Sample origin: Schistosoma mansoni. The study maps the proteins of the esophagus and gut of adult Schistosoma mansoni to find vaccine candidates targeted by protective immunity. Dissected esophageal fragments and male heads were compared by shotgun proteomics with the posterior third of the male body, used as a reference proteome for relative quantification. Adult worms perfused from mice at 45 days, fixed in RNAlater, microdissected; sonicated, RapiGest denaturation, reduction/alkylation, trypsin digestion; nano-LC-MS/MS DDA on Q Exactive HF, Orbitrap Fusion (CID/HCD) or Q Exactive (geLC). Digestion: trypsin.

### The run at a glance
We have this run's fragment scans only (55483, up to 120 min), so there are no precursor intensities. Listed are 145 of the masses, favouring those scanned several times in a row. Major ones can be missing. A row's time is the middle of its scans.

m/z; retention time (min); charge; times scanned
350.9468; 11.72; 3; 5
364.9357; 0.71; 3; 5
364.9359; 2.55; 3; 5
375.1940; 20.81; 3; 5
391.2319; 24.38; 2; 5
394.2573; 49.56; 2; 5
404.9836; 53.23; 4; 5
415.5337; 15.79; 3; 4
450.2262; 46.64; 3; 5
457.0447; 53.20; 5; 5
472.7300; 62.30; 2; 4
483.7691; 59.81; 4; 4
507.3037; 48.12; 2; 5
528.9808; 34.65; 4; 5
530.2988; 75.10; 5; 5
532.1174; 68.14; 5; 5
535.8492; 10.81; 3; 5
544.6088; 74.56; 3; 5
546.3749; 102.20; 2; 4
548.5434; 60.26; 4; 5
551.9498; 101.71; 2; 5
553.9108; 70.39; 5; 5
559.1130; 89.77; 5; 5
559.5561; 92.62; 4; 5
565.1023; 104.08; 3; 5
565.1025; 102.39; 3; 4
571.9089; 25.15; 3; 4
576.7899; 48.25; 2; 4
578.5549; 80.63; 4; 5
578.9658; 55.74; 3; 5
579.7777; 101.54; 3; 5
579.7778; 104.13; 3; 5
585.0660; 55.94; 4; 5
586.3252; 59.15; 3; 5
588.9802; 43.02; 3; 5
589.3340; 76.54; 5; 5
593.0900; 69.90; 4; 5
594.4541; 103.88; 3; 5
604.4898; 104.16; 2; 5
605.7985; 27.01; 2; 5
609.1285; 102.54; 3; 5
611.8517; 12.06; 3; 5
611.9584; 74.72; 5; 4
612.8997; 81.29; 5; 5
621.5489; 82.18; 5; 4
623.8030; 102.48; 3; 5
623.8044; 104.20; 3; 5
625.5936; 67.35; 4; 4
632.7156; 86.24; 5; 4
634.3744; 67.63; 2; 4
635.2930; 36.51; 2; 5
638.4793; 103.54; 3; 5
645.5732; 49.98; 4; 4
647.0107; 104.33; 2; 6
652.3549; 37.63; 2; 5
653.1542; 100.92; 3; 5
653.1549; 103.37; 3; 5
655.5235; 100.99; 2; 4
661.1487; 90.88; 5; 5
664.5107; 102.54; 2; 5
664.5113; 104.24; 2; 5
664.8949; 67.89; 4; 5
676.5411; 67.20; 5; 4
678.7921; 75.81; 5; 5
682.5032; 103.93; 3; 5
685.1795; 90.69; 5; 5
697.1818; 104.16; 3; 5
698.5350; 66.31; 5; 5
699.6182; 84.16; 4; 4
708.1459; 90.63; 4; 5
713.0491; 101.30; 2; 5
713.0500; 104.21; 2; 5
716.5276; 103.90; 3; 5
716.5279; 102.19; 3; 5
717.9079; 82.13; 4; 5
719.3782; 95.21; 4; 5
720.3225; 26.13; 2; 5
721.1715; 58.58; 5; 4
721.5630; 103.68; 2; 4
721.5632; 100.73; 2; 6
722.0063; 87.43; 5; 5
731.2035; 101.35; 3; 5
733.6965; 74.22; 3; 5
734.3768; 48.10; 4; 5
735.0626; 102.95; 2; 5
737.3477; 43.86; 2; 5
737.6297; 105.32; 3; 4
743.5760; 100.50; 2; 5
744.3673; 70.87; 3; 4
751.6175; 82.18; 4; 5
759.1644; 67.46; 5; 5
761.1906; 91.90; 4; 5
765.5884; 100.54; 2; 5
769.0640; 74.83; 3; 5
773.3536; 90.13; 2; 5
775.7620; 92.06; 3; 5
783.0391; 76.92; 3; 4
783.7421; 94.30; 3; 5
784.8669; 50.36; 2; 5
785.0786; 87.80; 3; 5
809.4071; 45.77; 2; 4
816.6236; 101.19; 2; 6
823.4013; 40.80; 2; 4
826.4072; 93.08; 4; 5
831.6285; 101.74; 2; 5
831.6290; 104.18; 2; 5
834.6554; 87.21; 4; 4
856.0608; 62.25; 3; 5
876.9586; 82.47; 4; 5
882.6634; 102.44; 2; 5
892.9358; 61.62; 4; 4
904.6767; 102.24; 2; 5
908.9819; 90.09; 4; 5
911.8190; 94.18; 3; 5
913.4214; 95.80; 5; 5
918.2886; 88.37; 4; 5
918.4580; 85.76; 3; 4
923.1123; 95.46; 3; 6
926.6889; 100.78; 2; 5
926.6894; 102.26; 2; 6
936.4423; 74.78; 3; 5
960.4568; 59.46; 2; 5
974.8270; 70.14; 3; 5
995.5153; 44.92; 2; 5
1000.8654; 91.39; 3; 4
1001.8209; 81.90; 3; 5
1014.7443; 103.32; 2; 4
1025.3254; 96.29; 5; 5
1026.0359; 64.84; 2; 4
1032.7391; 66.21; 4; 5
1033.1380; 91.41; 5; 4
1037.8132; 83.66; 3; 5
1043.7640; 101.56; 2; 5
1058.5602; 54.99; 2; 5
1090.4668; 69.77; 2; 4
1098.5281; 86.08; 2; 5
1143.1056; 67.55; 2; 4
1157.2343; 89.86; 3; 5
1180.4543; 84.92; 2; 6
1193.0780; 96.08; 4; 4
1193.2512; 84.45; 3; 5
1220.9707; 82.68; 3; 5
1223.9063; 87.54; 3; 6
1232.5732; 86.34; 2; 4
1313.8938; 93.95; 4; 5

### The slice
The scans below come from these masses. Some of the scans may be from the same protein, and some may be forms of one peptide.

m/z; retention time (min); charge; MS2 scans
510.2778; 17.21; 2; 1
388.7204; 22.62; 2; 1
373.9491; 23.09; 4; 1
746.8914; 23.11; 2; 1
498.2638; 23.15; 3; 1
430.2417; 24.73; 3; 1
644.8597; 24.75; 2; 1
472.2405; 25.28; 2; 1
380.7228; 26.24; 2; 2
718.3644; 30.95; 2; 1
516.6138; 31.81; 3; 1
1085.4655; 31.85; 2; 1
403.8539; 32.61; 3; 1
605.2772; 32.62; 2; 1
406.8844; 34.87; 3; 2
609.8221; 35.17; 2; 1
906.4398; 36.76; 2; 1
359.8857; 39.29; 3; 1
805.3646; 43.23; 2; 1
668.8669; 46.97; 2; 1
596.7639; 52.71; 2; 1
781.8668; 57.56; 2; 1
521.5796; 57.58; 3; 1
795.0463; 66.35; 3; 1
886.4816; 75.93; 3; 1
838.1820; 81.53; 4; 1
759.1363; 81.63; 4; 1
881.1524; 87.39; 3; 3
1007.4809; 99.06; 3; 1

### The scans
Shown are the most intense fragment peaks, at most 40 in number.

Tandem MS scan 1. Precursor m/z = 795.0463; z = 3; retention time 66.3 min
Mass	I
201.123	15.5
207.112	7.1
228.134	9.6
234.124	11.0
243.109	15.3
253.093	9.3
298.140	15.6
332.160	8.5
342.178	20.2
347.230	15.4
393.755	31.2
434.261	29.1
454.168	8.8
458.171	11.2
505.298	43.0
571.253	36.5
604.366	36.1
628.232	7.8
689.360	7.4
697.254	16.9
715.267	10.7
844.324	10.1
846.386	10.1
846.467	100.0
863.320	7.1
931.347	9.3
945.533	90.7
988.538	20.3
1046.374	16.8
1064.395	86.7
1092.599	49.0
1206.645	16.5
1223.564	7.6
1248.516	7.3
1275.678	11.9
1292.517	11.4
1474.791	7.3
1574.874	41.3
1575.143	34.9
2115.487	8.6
Putative peptide: NSHDSSSFSDLNFVNQVASSLK
Est. probability: 99%
From: Endoplasmic reticulum lectin 1 (A0A5K4EQW6)
What each peak is:
* 201.123 = internal-SL
* 228.134 = internal-LN
* 243.109 = internal-NQ
* 253.093 = internal-HD
* 342.178 = internal-VNQ
* 347.230 = y3
* 434.261 = y4
* 454.168 = b4
* 505.298 = y5
* 604.366 = y6
* 628.232 = b6
* 697.254 = b7-H2O
* 715.267 = b7
* 844.324 = b8-H2O
* 846.467 = y8
* 931.347 = b9-H2O
* 945.533 = y9
* 1046.374 = b10-H2O
* 1064.395 = b10
* 1092.599 = y10
* 1206.645 = y11

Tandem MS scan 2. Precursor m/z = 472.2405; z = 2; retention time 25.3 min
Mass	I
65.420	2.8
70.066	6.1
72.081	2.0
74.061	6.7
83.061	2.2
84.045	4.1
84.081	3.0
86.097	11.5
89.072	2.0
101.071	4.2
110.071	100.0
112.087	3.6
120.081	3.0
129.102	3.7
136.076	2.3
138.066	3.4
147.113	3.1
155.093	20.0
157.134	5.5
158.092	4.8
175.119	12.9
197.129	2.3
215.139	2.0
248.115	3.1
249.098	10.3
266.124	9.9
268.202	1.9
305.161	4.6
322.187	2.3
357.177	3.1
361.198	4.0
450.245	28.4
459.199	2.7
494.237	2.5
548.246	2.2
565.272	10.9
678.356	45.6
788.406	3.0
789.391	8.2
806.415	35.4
Putative peptide: HQLDQFR
Est. probability: 99%
From: ATP synthase subunit d, mitochondrial (G4LYX7)
What each peak is:
* 84.045 = Imm-Q-NH3
* 86.097 = Imm-L/I
* 101.071 = Imm-Q
* 110.071 = Imm-H
* 112.087 = Imm-R-NH3
* 120.081 = Imm-F
* 158.092 = y1-NH3
* 175.119 = y1
* 248.115 = b2-H2O
* 249.098 = b2-NH3
* 266.124 = b2
* 305.161 = y2-NH3
* 322.187 = y2
* 357.177 = internal-QLD
* 361.198 = b3-H2O
* 450.245 = y3
* 494.237 = b4
* 548.246 = y4-NH3
* 565.272 = y4
* 678.356 = y5
* 788.406 = y6-H2O
* 789.391 = y6-NH3
* 806.415 = y6

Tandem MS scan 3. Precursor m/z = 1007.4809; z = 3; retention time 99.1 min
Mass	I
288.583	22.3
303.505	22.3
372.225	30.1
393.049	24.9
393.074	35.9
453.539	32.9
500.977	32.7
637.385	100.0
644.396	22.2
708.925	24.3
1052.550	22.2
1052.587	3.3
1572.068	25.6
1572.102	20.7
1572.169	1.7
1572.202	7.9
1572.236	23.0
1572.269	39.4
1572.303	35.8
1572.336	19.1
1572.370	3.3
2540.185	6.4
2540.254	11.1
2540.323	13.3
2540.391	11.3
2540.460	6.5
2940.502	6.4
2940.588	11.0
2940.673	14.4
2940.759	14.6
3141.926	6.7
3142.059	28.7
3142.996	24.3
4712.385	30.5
Putative peptide: no peptide assigned

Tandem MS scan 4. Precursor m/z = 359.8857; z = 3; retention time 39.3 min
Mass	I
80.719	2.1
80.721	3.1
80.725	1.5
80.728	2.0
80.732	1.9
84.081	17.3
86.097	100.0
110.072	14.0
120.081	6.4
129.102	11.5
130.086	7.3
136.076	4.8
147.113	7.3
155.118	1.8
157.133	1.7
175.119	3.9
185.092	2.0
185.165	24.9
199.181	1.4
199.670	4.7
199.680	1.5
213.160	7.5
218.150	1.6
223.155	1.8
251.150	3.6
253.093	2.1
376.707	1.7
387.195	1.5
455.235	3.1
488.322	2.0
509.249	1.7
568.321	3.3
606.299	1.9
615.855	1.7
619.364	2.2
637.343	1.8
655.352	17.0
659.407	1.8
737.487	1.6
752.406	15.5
Putative peptide: LVIPSLNGHK
Est. probability: 99%
From: WD repeat-containing protein SL1-17 (Q26544)
What each peak is:
* 84.081 = Imm-K-NH3
* 86.097 = Imm-L/I
* 110.072 = Imm-H
* 129.102 = y1-H2O
* 130.086 = y1-NH3
* 147.113 = y1
* 185.092 = internal-PS
* 185.165 = a2
* 213.160 = b2
* 376.707 = y7(2+)
* 455.235 = y4
* 568.321 = y5
* 606.299 = internal-PSLNGH
* 637.343 = y6-H2O
* 655.352 = y6
* 752.406 = y7

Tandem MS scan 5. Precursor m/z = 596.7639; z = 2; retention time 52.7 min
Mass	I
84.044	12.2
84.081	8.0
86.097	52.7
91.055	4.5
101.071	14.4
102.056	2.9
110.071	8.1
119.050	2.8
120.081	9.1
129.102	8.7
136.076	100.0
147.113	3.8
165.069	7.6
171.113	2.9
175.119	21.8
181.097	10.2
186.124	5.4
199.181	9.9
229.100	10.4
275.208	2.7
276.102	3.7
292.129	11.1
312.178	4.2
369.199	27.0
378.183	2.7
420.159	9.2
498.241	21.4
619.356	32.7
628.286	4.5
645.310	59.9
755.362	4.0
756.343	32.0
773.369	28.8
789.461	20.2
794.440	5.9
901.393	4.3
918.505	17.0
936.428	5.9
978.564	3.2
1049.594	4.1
Putative peptide: C[Pyro-carbamidomethyl]LYQFEGHR
Est. probability: 75%
From: WD repeat-containing protein SL1-17 (Q26544), if the peptide is right
What each peak is:
* 84.044 = Imm-E-H2O
* 86.097 = Imm-L/I
* 101.071 = Imm-Q
* 102.056 = Imm-E
* 110.071 = Imm-H
* 120.081 = Imm-F
* 136.076 = Imm-Y
* 175.119 = y1
* 229.100 = a2
* 292.129 = internal-YQ
* 312.178 = y2
* 369.199 = y3
* 378.183 = y6-H2O(2+)
* 420.159 = b3
* 498.241 = y4
* 628.286 = y5-NH3
* 645.310 = y5
* 755.362 = y6-H2O
* 756.343 = y6-NH3
* 773.369 = y6
* 936.428 = y7

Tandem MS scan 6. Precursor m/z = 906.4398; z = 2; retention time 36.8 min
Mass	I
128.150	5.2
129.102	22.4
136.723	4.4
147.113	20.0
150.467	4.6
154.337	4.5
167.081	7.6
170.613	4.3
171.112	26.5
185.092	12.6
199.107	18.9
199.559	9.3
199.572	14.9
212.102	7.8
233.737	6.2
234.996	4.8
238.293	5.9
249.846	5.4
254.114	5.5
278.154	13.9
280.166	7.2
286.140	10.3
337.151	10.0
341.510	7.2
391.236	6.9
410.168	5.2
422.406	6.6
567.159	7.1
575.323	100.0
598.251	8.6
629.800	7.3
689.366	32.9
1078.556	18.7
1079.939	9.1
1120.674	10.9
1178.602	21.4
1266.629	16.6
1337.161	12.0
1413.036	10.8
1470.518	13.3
Putative peptide: TPSSSSSTSSTINPSIMK
Est. probability: 90%
From: Endoplasmic reticulum lectin 1 (A0A5K4EQW6)
What each peak is:
* 129.102 = y1-H2O
* 147.113 = y1
* 167.081 = internal-PS-H2O
* 171.112 = a2
* 185.092 = internal-PS
* 199.107 = b2
* 212.102 = internal-NP
* 278.154 = y2
* 286.140 = b3
* 391.236 = y3
* 575.323 = y5
* 689.366 = y6
* 1178.602 = y11

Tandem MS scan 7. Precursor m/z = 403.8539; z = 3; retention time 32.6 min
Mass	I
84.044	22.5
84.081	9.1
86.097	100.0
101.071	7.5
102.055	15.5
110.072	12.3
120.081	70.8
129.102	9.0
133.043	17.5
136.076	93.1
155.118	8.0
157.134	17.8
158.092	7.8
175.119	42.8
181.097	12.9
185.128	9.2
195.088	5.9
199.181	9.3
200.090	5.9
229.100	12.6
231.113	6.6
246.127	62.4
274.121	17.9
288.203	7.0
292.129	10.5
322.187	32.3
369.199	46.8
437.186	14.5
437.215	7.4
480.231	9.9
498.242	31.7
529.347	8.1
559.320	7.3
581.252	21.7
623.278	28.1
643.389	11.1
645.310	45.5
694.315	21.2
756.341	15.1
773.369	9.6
Putative peptide: C[Carbamidomethyl]LYQFEGHR
Est. probability: 99%
From: WD repeat-containing protein SL1-17 (Q26544)
What each peak is:
* 84.044 = Imm-E-H2O
* 86.097 = Imm-L/I
* 101.071 = Imm-Q
* 102.055 = Imm-E
* 110.072 = Imm-H
* 120.081 = Imm-F
* 133.043 = a1
* 136.076 = Imm-Y
* 158.092 = y1-NH3
* 175.119 = y1
* 195.088 = internal-GH
* 246.127 = a2
* 274.121 = b2
* 292.129 = internal-YQ
* 369.199 = y3
* 437.186 = b3
* 480.231 = y4-H2O
* 498.242 = y4
* 645.310 = y5
* 756.341 = y6-NH3
* 773.369 = y6

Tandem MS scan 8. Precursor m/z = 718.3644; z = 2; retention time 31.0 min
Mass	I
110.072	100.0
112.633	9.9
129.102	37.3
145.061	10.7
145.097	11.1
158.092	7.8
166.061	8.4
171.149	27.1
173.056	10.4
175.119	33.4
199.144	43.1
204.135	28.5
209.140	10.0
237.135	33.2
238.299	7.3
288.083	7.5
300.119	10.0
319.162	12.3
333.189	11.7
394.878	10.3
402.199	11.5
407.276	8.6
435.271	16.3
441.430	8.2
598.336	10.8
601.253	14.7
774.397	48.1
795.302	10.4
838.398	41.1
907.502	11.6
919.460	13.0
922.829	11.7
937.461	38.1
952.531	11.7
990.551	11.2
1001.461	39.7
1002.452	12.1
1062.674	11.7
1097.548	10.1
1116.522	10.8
Putative peptide: VVVHYTGTLM[Oxidation]DGK
Est. probability: 90%
From: peptidylprolyl isomerase (Q8MTB4)
What each peak is:
* 110.072 = Imm-H
* 129.102 = y1-H2O
* 145.061 = internal-DG-CO
* 171.149 = a2
* 173.056 = internal-DG
* 199.144 = b2
* 204.135 = y2
* 209.140 = internal-VH-CO
* 237.135 = internal-VH
* 319.162 = y3
* 402.199 = y4-CH4SO
* 407.276 = a4
* 435.271 = b4
* 598.336 = b5
* 774.397 = y8-CH4SO
* 838.398 = y8
* 937.461 = y9-CH4SO
* 952.531 = b9-H2O
* 1001.461 = y9

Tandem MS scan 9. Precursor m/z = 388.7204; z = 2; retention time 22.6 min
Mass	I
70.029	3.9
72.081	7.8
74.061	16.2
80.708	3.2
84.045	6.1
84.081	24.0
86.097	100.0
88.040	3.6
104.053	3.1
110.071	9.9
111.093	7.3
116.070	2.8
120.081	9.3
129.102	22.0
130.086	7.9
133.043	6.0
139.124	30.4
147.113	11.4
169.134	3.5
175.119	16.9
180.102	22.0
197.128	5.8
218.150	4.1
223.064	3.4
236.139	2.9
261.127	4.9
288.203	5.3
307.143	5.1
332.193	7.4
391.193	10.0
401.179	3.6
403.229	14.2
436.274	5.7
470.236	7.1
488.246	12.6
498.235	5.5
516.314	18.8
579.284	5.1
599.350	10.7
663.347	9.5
Putative peptide: IM[Oxidation]IANAK
Est. probability: 99%
From: ATP synthase subunit d, mitochondrial (G4LYX7)
What each peak is:
* 84.081 = Imm-K-NH3
* 86.097 = Imm-L/I
* 104.053 = Imm-M
* 129.102 = y1-H2O
* 130.086 = y1-NH3
* 147.113 = y1
* 197.128 = b2-CH4SO
* 218.150 = y2
* 261.127 = b2
* 332.193 = y3
* 403.229 = y4
* 516.314 = y5
* 599.350 = y6-CH4SO
* 663.347 = y6

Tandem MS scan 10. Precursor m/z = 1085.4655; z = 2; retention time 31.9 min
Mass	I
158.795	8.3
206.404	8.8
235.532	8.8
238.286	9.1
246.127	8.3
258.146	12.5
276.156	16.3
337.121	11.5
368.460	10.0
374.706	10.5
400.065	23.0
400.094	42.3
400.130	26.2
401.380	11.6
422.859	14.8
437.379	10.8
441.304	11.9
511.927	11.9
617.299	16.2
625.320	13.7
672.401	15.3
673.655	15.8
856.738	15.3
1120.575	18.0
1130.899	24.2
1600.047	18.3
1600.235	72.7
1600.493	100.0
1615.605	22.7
Putative peptide: no peptide assigned

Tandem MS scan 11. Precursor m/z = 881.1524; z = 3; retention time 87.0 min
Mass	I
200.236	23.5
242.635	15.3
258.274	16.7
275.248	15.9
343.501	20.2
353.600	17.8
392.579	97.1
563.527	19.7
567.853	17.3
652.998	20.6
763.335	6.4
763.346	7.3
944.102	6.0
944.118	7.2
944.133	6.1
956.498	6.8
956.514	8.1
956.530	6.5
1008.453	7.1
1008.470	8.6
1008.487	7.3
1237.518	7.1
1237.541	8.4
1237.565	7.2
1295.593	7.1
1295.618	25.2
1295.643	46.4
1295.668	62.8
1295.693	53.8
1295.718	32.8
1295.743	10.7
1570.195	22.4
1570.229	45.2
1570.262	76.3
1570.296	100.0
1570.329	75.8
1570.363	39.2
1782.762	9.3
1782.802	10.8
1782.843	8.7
Putative peptide: AALNKLPPVDEVVPEIMVAYFGLR
Est. probability: 60%
From: ATP synthase subunit d, mitochondrial (G4LYX7), if the peptide is right
What each peak is:
* 956.498 = y8
* 1295.693 = y11

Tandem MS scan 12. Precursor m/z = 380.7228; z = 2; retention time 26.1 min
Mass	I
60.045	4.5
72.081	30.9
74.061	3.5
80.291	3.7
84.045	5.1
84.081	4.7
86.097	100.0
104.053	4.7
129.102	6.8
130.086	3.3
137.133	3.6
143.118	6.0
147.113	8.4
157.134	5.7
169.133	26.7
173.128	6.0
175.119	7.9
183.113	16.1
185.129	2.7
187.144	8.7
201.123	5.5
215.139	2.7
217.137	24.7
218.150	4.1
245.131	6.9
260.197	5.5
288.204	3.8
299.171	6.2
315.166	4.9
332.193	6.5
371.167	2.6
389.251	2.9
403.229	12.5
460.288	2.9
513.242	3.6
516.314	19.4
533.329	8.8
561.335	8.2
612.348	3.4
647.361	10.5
Against scan 9, this peptide measures about 16.00 Da lighter. Recurring here: that scan's y1, y2, y3, y4 and y5. Shifted by that mass: that scan's b2 to 245.131, y6 to 647.361.
Putative peptide: IMIANAK
Est. probability: 99%
From: ATP synthase subunit d, mitochondrial (G4LYX7)
What each peak is:
* 84.081 = Imm-K-NH3
* 86.097 = Imm-L/I
* 104.053 = Imm-M
* 129.102 = y1-H2O
* 130.086 = y1-NH3
* 147.113 = y1
* 157.134 = internal-IA-CO
* 185.129 = internal-IA
* 201.123 = y2-NH3
* 217.137 = a2
* 218.150 = y2
* 245.131 = b2
* 299.171 = internal-IAN
* 315.166 = y3-NH3
* 332.193 = y3
* 403.229 = y4
* 516.314 = y5
* 647.361 = y6

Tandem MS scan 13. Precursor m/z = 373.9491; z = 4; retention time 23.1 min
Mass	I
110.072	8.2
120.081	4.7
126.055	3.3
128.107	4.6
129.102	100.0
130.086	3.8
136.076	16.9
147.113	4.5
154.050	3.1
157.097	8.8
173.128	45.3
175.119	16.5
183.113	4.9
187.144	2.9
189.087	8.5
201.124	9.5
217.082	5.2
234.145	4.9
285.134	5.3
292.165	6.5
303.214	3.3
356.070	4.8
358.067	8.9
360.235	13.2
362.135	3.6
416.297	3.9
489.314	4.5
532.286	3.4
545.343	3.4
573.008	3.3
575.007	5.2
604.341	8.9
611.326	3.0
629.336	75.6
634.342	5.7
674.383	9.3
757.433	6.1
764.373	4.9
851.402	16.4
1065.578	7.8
Putative peptide: GVTVDTYKPGDGKR
Est. probability: 99%
From: peptidylprolyl isomerase (Q8MTB4)
What each peak is:
* 129.102 = a2
* 136.076 = Imm-Y
* 157.097 = b2
* 173.128 = internal-VT-CO
* 175.119 = y1
* 183.113 = internal-VT-H2O
* 189.087 = internal-DT-CO
* 201.124 = internal-VT
* 217.082 = internal-DT
* 292.165 = internal-YK
* 303.214 = y2
* 360.235 = y3
* 532.286 = y5
* 611.326 = y6-H2O
* 629.336 = y6
* 757.433 = y7

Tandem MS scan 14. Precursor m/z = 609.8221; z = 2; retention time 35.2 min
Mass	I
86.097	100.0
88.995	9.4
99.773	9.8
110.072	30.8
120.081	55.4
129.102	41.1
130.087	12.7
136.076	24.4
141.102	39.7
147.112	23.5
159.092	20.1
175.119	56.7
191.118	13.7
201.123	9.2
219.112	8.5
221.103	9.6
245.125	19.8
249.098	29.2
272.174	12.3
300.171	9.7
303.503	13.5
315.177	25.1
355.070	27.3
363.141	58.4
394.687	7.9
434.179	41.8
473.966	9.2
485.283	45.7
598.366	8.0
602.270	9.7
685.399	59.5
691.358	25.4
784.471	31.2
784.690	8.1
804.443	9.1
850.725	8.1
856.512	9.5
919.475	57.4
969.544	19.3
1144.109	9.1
Putative peptide: IWDLASKEEK
Est. probability: 90%
From: WD repeat-containing protein SL1-17 (Q26544)
What each peak is:
* 86.097 = Imm-L/I
* 129.102 = y1-H2O
* 130.087 = y1-NH3
* 147.112 = y1
* 159.092 = Imm-W
* 272.174 = a2
* 300.171 = b2
* 691.358 = y6
* 804.443 = y7
* 919.475 = y8

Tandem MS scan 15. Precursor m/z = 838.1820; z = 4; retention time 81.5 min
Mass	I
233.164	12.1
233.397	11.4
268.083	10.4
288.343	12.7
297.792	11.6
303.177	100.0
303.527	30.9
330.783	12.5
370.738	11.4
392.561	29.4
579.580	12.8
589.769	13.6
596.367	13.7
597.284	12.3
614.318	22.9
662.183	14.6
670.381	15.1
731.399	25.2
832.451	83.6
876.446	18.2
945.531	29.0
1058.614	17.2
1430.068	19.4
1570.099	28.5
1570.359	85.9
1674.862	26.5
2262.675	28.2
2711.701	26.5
Putative peptide: VSAENLVYPIFLSQDPDC[Carbamidomethyl]DKIITSLIDQR
Est. probability: 90%
From: Delta-aminolevulinic acid dehydratase (A0A3Q0KFB6)
What each peak is:
* 303.177 = y2
* 597.284 = b6-NH3
* 614.318 = b6
* 731.399 = y6
* 832.451 = y7
* 876.446 = b8
* 945.531 = y8
* 1058.614 = y9

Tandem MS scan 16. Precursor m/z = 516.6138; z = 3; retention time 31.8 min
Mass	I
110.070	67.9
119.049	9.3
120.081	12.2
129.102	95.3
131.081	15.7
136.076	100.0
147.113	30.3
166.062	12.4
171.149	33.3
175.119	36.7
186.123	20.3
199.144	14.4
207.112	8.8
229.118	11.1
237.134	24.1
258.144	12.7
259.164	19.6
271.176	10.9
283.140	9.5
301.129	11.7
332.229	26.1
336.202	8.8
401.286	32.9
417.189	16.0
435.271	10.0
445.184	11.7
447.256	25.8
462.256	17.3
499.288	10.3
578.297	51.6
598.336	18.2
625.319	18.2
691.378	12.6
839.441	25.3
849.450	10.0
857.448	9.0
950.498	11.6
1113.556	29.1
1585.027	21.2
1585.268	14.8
Relative to scan 8, the neutral mass is about 112.11 Da heavier. The peaks in common include scan 8's b2, b4 and b5. Moved by the same mass: that scan's y8 to 950.498 (y9 here), y9 to 1113.556 (y10 here).
Putative peptide: VVVHYTGTLMDGKK
Est. probability: 99%
From: peptidylprolyl isomerase (Q8MTB4)
What each peak is:
* 110.070 = Imm-H
* 129.102 = y1-H2O
* 136.076 = Imm-Y
* 147.113 = y1
* 171.149 = a2
* 186.123 = internal-GK
* 199.144 = b2
* 237.134 = internal-VH
* 301.129 = internal-HY
* 332.229 = y3
* 336.202 = internal-VVH
* 435.271 = b4
* 447.256 = y4
* 578.297 = y5
* 598.336 = b5
* 691.378 = y6
* 839.441 = b8-H2O
* 849.450 = y8
* 857.448 = b8
* 950.498 = y9
* 1113.556 = y10

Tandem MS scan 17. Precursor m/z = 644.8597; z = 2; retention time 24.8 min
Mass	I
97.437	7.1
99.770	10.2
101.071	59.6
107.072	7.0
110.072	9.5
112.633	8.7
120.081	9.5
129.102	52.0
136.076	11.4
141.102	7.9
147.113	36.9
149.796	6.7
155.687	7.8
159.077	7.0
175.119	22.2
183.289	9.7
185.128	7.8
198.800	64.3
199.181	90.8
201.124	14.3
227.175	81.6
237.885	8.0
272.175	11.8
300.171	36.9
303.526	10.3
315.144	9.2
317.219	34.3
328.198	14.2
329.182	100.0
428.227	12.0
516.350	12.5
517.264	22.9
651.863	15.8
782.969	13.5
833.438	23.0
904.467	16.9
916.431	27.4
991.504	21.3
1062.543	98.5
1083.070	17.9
Putative peptide: LLASASDDKQIK
Est. probability: 99%
From: WD repeat-containing protein SL1-17 (Q26544)
What each peak is:
* 101.071 = Imm-Q
* 129.102 = y1-H2O
* 147.113 = y1
* 199.181 = a2
* 227.175 = b2
* 516.350 = y4
* 833.438 = y7
* 904.467 = y8
* 991.504 = y9
* 1062.543 = y10

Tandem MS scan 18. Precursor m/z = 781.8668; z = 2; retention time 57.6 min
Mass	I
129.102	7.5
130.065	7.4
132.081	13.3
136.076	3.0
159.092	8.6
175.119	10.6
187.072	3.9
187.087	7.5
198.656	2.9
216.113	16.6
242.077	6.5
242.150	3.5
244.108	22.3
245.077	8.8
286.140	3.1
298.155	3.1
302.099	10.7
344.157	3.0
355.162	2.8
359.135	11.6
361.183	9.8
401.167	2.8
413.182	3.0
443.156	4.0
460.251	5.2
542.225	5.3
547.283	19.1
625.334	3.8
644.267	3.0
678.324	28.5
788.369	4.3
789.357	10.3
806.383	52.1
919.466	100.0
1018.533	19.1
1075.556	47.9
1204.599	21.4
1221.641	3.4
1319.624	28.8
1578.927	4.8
Putative peptide: GWDEGVIQMSVGER
Est. probability: 99%
From: peptidylprolyl isomerase (Q8MTB4)
What each peak is:
* 159.092 = Imm-W
* 175.119 = y1
* 187.072 = internal-EG
* 216.113 = a2
* 242.150 = internal-IQ
* 244.108 = b2
* 245.077 = internal-DE
* 286.140 = internal-EGV
* 302.099 = internal-DEG
* 344.157 = y3-NH3
* 359.135 = b3
* 361.183 = y3
* 401.167 = internal-DEGV
* 460.251 = y4
* 547.283 = y5
* 644.267 = b6
* 678.324 = y6
* 788.369 = y7-H2O
* 789.357 = y7-NH3
* 806.383 = y7
* 919.466 = y8
* 1018.533 = y9
* 1075.556 = y10
* 1204.599 = y11
* 1319.624 = y12

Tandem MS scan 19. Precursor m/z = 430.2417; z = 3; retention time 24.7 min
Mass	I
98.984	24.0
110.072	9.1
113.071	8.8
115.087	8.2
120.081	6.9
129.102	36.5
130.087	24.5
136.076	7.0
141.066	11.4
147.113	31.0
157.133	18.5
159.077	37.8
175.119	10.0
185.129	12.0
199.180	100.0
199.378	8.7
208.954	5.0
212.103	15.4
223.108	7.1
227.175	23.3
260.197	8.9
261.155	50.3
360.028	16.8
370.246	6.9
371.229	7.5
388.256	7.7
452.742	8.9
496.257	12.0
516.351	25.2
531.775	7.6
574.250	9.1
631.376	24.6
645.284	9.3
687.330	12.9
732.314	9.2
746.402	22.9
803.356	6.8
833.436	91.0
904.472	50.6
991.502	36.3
The same neutral mass as scan 17, at another charge and at about the same time. Shared peaks include scan 17's b2, y1, y4, y7, y8 and y9.
Putative peptide: LLASASDDKQIK
Est. probability: 99%
From: WD repeat-containing protein SL1-17 (Q26544)
What each peak is:
* 129.102 = y1-H2O
* 130.087 = y1-NH3
* 141.066 = internal-AS-H2O
* 147.113 = y1
* 157.133 = internal-LA-CO
* 159.077 = internal-AS
* 185.129 = internal-LA
* 199.180 = a2
* 227.175 = b2
* 260.197 = y2
* 370.246 = y3-H2O
* 371.229 = y3-NH3
* 388.256 = y3
* 452.742 = y8(2+)
* 496.257 = y9(2+)
* 516.351 = y4
* 531.775 = y10(2+)
* 631.376 = y5
* 746.402 = y6
* 833.436 = y7
* 904.472 = y8
* 991.502 = y9

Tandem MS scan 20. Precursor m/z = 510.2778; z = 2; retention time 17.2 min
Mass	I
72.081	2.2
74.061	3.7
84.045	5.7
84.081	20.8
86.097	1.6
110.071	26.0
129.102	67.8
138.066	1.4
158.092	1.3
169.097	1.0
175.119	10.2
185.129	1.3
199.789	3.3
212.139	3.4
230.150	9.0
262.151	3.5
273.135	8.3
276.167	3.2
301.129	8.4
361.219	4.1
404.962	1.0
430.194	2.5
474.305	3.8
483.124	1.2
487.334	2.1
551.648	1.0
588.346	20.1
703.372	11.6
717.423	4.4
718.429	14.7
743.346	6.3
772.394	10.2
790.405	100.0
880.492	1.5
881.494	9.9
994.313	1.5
Putative peptide: TKSDNLVSR
Est. probability: 99%
From: ATP synthase subunit d, mitochondrial (G4LYX7)
What each peak is:
* 72.081 = Imm-V
* 74.061 = a1
* 84.081 = Imm-K-NH3
* 86.097 = Imm-L/I
* 158.092 = y1-NH3
* 175.119 = y1
* 212.139 = b2-H2O
* 230.150 = b2
* 262.151 = y2
* 361.219 = y3
* 430.194 = internal-SDNL
* 474.305 = y4
* 588.346 = y5
* 703.372 = y6
* 772.394 = y7-H2O
* 790.405 = y7

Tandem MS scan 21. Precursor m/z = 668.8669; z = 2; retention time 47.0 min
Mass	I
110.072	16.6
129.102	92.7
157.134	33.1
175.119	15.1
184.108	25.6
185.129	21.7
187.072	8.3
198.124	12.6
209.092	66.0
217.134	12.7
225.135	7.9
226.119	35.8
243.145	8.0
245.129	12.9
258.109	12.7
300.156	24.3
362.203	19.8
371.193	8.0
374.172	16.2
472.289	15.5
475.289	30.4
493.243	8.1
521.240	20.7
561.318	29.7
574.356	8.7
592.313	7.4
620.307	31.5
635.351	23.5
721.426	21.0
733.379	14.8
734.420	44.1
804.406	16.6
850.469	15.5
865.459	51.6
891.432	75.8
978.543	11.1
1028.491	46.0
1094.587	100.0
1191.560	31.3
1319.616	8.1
Putative peptide: NKPFEFVIGTGK
Est. probability: 99%
From: peptidylprolyl isomerase (Q8MTB4)
What each peak is:
* 129.102 = y1-H2O
* 225.135 = b2-H2O
* 226.119 = b2-NH3
* 243.145 = b2
* 362.203 = y4
* 374.172 = internal-PFE
* 475.289 = y5
* 521.240 = internal-PFEF
* 574.356 = y6
* 620.307 = internal-PFEFV
* 721.426 = y7
* 850.469 = y8
* 1094.587 = y10
Probably co-isolated: SGTNLMVYPVTR [z=2] - y1 175.119, y4 472.289, y5 635.351, y6 734.420, y7 865.459, y8 978.543

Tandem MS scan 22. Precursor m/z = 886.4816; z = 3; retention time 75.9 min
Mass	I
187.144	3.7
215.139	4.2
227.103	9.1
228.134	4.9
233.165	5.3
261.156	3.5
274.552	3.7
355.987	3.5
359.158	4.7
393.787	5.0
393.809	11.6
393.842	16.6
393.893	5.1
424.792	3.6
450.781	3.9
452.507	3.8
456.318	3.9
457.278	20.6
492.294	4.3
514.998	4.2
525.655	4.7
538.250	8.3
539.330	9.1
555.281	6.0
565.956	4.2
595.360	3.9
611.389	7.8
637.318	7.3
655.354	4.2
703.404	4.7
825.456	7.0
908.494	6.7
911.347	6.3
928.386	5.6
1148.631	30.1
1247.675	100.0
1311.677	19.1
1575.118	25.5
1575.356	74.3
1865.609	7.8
Putative peptide: AALNKLPPVDEVVPEIM[Oxidation]VAYFGLR
Est. probability: 90%
From: ATP synthase subunit d, mitochondrial (G4LYX7)
What each peak is:
* 492.294 = y4
* 538.250 = internal-PPVDE
* 611.389 = b6
* 637.318 = internal-PPVDEV
* 655.354 = y5
* 825.456 = y7
* 908.494 = b17-NH3(2+)
* 1148.631 = b11
* 1247.675 = y11-CH4SO
* 1311.677 = y11

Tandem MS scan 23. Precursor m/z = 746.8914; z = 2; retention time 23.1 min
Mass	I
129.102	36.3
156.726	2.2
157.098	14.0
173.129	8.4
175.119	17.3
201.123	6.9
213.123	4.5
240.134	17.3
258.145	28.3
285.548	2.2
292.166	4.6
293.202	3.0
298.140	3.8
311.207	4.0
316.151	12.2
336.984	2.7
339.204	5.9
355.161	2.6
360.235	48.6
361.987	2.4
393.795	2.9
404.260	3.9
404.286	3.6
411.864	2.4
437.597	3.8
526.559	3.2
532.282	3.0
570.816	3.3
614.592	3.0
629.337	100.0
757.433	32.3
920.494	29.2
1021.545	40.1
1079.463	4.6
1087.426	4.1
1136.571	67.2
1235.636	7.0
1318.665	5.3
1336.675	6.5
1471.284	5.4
The same neutral mass as scan 13, in a different charge state and at about the same time. Recurring here: scan 13's b2, y1, y3, y5, y6 and y7.
Putative peptide: GVTVDTYKPGDGKR
Est. probability: 99%
From: peptidylprolyl isomerase (Q8MTB4)
What each peak is:
* 129.102 = a2
* 157.098 = b2
* 173.129 = internal-VT-CO
* 175.119 = y1
* 201.123 = internal-VT
* 240.134 = b3-H2O
* 258.145 = b3
* 292.166 = internal-YK
* 298.140 = internal-TVD-H2O
* 316.151 = internal-TVD
* 339.204 = b4-H2O
* 360.235 = y3
* 532.282 = y5
* 629.337 = y6
* 757.433 = y7
* 920.494 = y8
* 1021.545 = y9
* 1136.571 = y10
* 1235.636 = y11
* 1318.665 = b13
* 1336.675 = y12

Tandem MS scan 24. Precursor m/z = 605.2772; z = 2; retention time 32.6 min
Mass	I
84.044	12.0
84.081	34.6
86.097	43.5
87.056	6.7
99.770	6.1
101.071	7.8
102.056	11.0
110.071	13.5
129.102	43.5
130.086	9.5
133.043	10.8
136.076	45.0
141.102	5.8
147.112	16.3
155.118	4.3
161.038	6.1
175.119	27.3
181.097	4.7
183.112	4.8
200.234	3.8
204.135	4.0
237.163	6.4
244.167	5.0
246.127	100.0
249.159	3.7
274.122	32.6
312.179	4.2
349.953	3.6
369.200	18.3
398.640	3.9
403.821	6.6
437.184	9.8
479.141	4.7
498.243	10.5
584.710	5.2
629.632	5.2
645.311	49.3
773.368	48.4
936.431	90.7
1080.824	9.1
Same neutral mass as scan 7, at another charge and at about the same time. Recurring here: scan 7's b2, b3, y1, y3, y4, y5 and y6.
Putative peptide: C[Carbamidomethyl]LYQFEGHR
Est. probability: 99%
From: WD repeat-containing protein SL1-17 (Q26544)
What each peak is:
* 84.044 = Imm-E-H2O
* 86.097 = Imm-L/I
* 101.071 = Imm-Q
* 102.056 = Imm-E
* 110.071 = Imm-H
* 133.043 = a1
* 136.076 = Imm-Y
* 175.119 = y1
* 246.127 = a2
* 274.122 = b2
* 312.179 = y2
* 369.200 = y3
* 437.184 = b3
* 498.243 = y4
* 645.311 = y5
* 773.368 = y6
* 936.431 = y7

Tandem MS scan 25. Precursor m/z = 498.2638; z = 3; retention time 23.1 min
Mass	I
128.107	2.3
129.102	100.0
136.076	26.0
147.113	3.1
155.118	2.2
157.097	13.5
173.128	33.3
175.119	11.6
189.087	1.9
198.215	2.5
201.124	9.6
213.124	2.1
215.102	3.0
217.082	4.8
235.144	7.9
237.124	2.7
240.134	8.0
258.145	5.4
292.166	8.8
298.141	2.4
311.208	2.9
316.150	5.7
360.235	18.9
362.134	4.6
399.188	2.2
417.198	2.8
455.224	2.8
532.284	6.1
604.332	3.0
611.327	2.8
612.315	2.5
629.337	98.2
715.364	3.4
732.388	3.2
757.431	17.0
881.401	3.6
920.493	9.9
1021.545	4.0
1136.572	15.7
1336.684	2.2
The same neutral mass as scan 23, in a different charge state and at about the same time. Recurring here: scan 23's y3, y5, y6, y7, y8, y9, y10 and y12.
Putative peptide: GVTVDTYKPGDGKR
Est. probability: 99%
From: peptidylprolyl isomerase (Q8MTB4)
What each peak is:
* 129.102 = a2
* 136.076 = Imm-Y
* 157.097 = b2
* 173.128 = internal-VT-CO
* 175.119 = y1
* 189.087 = internal-DT-CO
* 201.124 = internal-VT
* 215.102 = internal-VD
* 217.082 = internal-DT
* 240.134 = b3-H2O
* 258.145 = b3
* 292.166 = internal-YK
* 298.141 = internal-TVD-H2O
* 316.150 = internal-TVD
* 360.235 = y3
* 417.198 = internal-TVDT
* 455.224 = internal-PGDGK
* 532.284 = y5
* 611.327 = y6-H2O
* 612.315 = y6-NH3
* 629.337 = y6
* 757.431 = y7
* 920.493 = y8
* 1021.545 = y9
* 1136.572 = y10
* 1336.684 = y12

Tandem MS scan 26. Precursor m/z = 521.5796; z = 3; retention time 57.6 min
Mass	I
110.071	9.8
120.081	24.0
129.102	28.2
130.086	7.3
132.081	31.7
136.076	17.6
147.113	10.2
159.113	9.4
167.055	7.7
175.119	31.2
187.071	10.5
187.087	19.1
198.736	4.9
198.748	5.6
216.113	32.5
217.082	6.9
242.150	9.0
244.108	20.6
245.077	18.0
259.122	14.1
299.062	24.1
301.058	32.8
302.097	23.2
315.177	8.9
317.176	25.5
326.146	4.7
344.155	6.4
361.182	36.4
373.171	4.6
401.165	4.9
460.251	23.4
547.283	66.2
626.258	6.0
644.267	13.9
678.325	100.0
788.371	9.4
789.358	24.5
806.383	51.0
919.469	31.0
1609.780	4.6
Same neutral mass as scan 18, in a different charge state and at about the same time. Recurring here: that scan's b6, y1, y3, y4, y5, y6, y7 and y8.
Putative peptide: GWDEGVIQMSVGER
Est. probability: 99%
From: peptidylprolyl isomerase (Q8MTB4)
What each peak is:
* 175.119 = y1
* 187.071 = internal-EG
* 216.113 = a2
* 217.082 = internal-DE-CO
* 242.150 = internal-IQ
* 244.108 = b2
* 245.077 = internal-DE
* 302.097 = internal-DEG
* 344.155 = y3-NH3
* 361.182 = y3
* 373.171 = internal-SVGE
* 401.165 = internal-DEGV
* 460.251 = y4
* 547.283 = y5
* 626.258 = b6-H2O
* 644.267 = b6
* 678.325 = y6
* 788.371 = y7-H2O
* 789.358 = y7-NH3
* 806.383 = y7
* 919.469 = y8

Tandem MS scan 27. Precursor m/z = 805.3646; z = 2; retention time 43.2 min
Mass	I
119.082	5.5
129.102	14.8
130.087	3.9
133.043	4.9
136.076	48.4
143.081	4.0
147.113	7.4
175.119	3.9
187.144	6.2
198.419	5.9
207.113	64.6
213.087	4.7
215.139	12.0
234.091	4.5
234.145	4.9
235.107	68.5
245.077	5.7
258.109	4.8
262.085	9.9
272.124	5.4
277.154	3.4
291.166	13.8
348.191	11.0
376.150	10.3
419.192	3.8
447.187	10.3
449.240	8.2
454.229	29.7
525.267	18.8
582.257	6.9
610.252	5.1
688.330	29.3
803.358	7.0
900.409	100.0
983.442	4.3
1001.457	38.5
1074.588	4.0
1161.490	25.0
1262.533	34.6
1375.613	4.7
Putative peptide: AYLTC[Carbamidomethyl]TPDYAYGSK
Est. probability: 99%
From: peptidylprolyl isomerase (Q8MTB4)
What each peak is:
* 129.102 = y1-H2O
* 130.087 = y1-NH3
* 133.043 = Imm-C(cam)
* 136.076 = Imm-Y
* 147.113 = y1
* 187.144 = internal-LT-CO
* 207.113 = a2
* 213.087 = internal-PD
* 215.139 = internal-LT
* 234.091 = internal-TC[Carbamidomethyl]-CO
* 234.145 = y2
* 235.107 = b2
* 262.085 = internal-TC[Carbamidomethyl]
* 277.154 = internal-YL
* 291.166 = y3
* 348.191 = b3
* 376.150 = internal-PDY
* 447.187 = internal-PDYA
* 449.240 = b4
* 454.229 = y4
* 525.267 = y5
* 610.252 = internal-PDYAY
* 688.330 = y6
* 803.358 = y7
* 900.409 = y8
* 983.442 = y9-H2O
* 1001.457 = y9
* 1161.490 = y10
* 1262.533 = y11
* 1375.613 = y12

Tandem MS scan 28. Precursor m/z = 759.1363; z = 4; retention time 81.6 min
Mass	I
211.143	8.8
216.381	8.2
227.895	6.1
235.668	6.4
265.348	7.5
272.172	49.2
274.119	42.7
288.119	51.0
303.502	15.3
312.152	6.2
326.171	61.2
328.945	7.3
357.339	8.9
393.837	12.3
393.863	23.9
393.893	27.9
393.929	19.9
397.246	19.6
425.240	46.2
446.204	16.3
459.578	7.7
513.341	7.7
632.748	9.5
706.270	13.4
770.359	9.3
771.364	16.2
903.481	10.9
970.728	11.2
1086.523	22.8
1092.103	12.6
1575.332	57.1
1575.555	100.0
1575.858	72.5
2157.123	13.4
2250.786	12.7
Putative peptide: TADWPLDVISMVVGRPGEQVIHTMEPR
Est. probability: 60%
From: Putative sfrs11 protein (G4V7Z2), if the peptide is right
What each peak is:
* 272.172 = y2
* 288.119 = b3
* 770.359 = y6

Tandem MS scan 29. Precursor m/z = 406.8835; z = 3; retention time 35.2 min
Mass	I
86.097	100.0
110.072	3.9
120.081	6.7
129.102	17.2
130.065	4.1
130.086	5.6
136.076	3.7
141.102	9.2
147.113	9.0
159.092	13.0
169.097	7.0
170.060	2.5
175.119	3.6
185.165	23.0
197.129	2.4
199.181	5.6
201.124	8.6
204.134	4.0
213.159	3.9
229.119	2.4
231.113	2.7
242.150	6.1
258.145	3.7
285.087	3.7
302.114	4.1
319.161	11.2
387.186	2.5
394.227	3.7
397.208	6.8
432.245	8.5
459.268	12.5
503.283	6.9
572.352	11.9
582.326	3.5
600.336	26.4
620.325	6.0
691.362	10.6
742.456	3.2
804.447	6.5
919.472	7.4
Same neutral mass as scan 14, at another charge and at about the same time. The peaks in common include scan 14's y1, y6, y7 and y8.
Putative peptide: IWDLASKEEK
Est. probability: 99%
From: WD repeat-containing protein SL1-17 (Q26544)
What each peak is:
* 86.097 = Imm-L/I
* 129.102 = y1-H2O
* 130.086 = y1-NH3
* 147.113 = y1
* 159.092 = Imm-W
* 201.124 = internal-DL-CO
* 229.119 = internal-DL
* 258.145 = y2-H2O
* 302.114 = internal-WD
* 387.186 = y3-H2O
* 620.325 = y5
* 691.362 = y6
* 804.447 = y7
* 919.472 = y8
Probably co-isolated: AGLINVAR [z=2] - y1 175.119, b3 242.150, y4 459.268, y5 572.352, y7 742.456

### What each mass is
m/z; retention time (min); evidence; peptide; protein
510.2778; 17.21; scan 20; TKSDNLVSR; ATP synthase subunit d, mitochondrial (G4LYX7)
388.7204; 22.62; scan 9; IM[Oxidation]IANAK; ATP synthase subunit d, mitochondrial (G4LYX7)
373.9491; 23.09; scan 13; GVTVDTYKPGDGKR; peptidylprolyl isomerase (Q8MTB4)
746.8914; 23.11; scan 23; GVTVDTYKPGDGKR; peptidylprolyl isomerase (Q8MTB4)
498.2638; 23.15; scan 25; GVTVDTYKPGDGKR; peptidylprolyl isomerase (Q8MTB4)
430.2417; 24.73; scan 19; LLASASDDKQIK; WD repeat-containing protein SL1-17 (Q26544)
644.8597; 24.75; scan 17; LLASASDDKQIK; WD repeat-containing protein SL1-17 (Q26544)
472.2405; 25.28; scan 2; HQLDQFR; ATP synthase subunit d, mitochondrial (G4LYX7)
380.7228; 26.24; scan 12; IMIANAK; ATP synthase subunit d, mitochondrial (G4LYX7)
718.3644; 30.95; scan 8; VVVHYTGTLM[Oxidation]DGK; peptidylprolyl isomerase (Q8MTB4)
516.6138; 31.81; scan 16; VVVHYTGTLMDGKK; peptidylprolyl isomerase (Q8MTB4)
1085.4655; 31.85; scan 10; unknown; -
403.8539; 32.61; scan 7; C[Carbamidomethyl]LYQFEGHR; WD repeat-containing protein SL1-17 (Q26544)
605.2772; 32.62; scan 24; C[Carbamidomethyl]LYQFEGHR; WD repeat-containing protein SL1-17 (Q26544)
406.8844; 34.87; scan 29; IWDLASKEEK; WD repeat-containing protein SL1-17 (Q26544)
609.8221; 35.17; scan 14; IWDLASKEEK; WD repeat-containing protein SL1-17 (Q26544)
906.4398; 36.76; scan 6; TPSSSSSTSSTINPSIMK; Endoplasmic reticulum lectin 1 (A0A5K4EQW6)
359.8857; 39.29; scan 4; LVIPSLNGHK; WD repeat-containing protein SL1-17 (Q26544)
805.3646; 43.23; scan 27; AYLTC[Carbamidomethyl]TPDYAYGSK; peptidylprolyl isomerase (Q8MTB4)
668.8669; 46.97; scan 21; NKPFEFVIGTGK; peptidylprolyl isomerase (Q8MTB4)
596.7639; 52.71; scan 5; C[Pyro-carbamidomethyl]LYQFEGHR (uncertain); WD repeat-containing protein SL1-17 (Q26544), if the peptide is right
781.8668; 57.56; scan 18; GWDEGVIQMSVGER; peptidylprolyl isomerase (Q8MTB4)
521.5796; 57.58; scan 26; GWDEGVIQMSVGER; peptidylprolyl isomerase (Q8MTB4)
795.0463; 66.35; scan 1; NSHDSSSFSDLNFVNQVASSLK; Endoplasmic reticulum lectin 1 (A0A5K4EQW6)
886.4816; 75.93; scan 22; AALNKLPPVDEVVPEIM[Oxidation]VAYFGLR; ATP synthase subunit d, mitochondrial (G4LYX7)
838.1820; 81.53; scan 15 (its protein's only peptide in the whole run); VSAENLVYPIFLSQDPDC[Carbamidomethyl]DKIITSLIDQR; Delta-aminolevulinic acid dehydratase (A0A3Q0KFB6) (rests on one peptide)
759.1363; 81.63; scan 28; TADWPLDVISMVVGRPGEQVIHTMEPR (uncertain); Putative sfrs11 protein (G4V7Z2), if the peptide is right
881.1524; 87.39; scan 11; AALNKLPPVDEVVPEIMVAYFGLR (uncertain); ATP synthase subunit d, mitochondrial (G4LYX7), if the peptide is right
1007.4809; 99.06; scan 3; unknown; -

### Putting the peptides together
- Scans 1 and 6: 2 peptides of Endoplasmic reticulum lectin 1 (A0A5K4EQW6). These scans cover residues 330-369 of its 522 residues.
- Scans 2, 9, 12, 20 and 22: 4 peptides of ATP synthase subunit d, mitochondrial (G4LYX7). These scans cover residues 23-29, 33-41, 98-104 and 122-145 of its 176 residues. Scan 11 may belong here too.
- Scans 4, 7, 14, 17, 19, 24 and 29: 4 peptides of WD repeat-containing protein SL1-17 (Q26544). These scans cover residues 53-61, 200-211, 220-229 and 255-264 of its 301 residues. Scan 5 may belong here too.
- Scans 8, 13, 16, 18, 21, 23, 25, 26 and 27: 6 peptides of peptidylprolyl isomerase (Q8MTB4). These scans cover residues 2-15, 23-36, 44-55 and 59-86 of its 108 residues.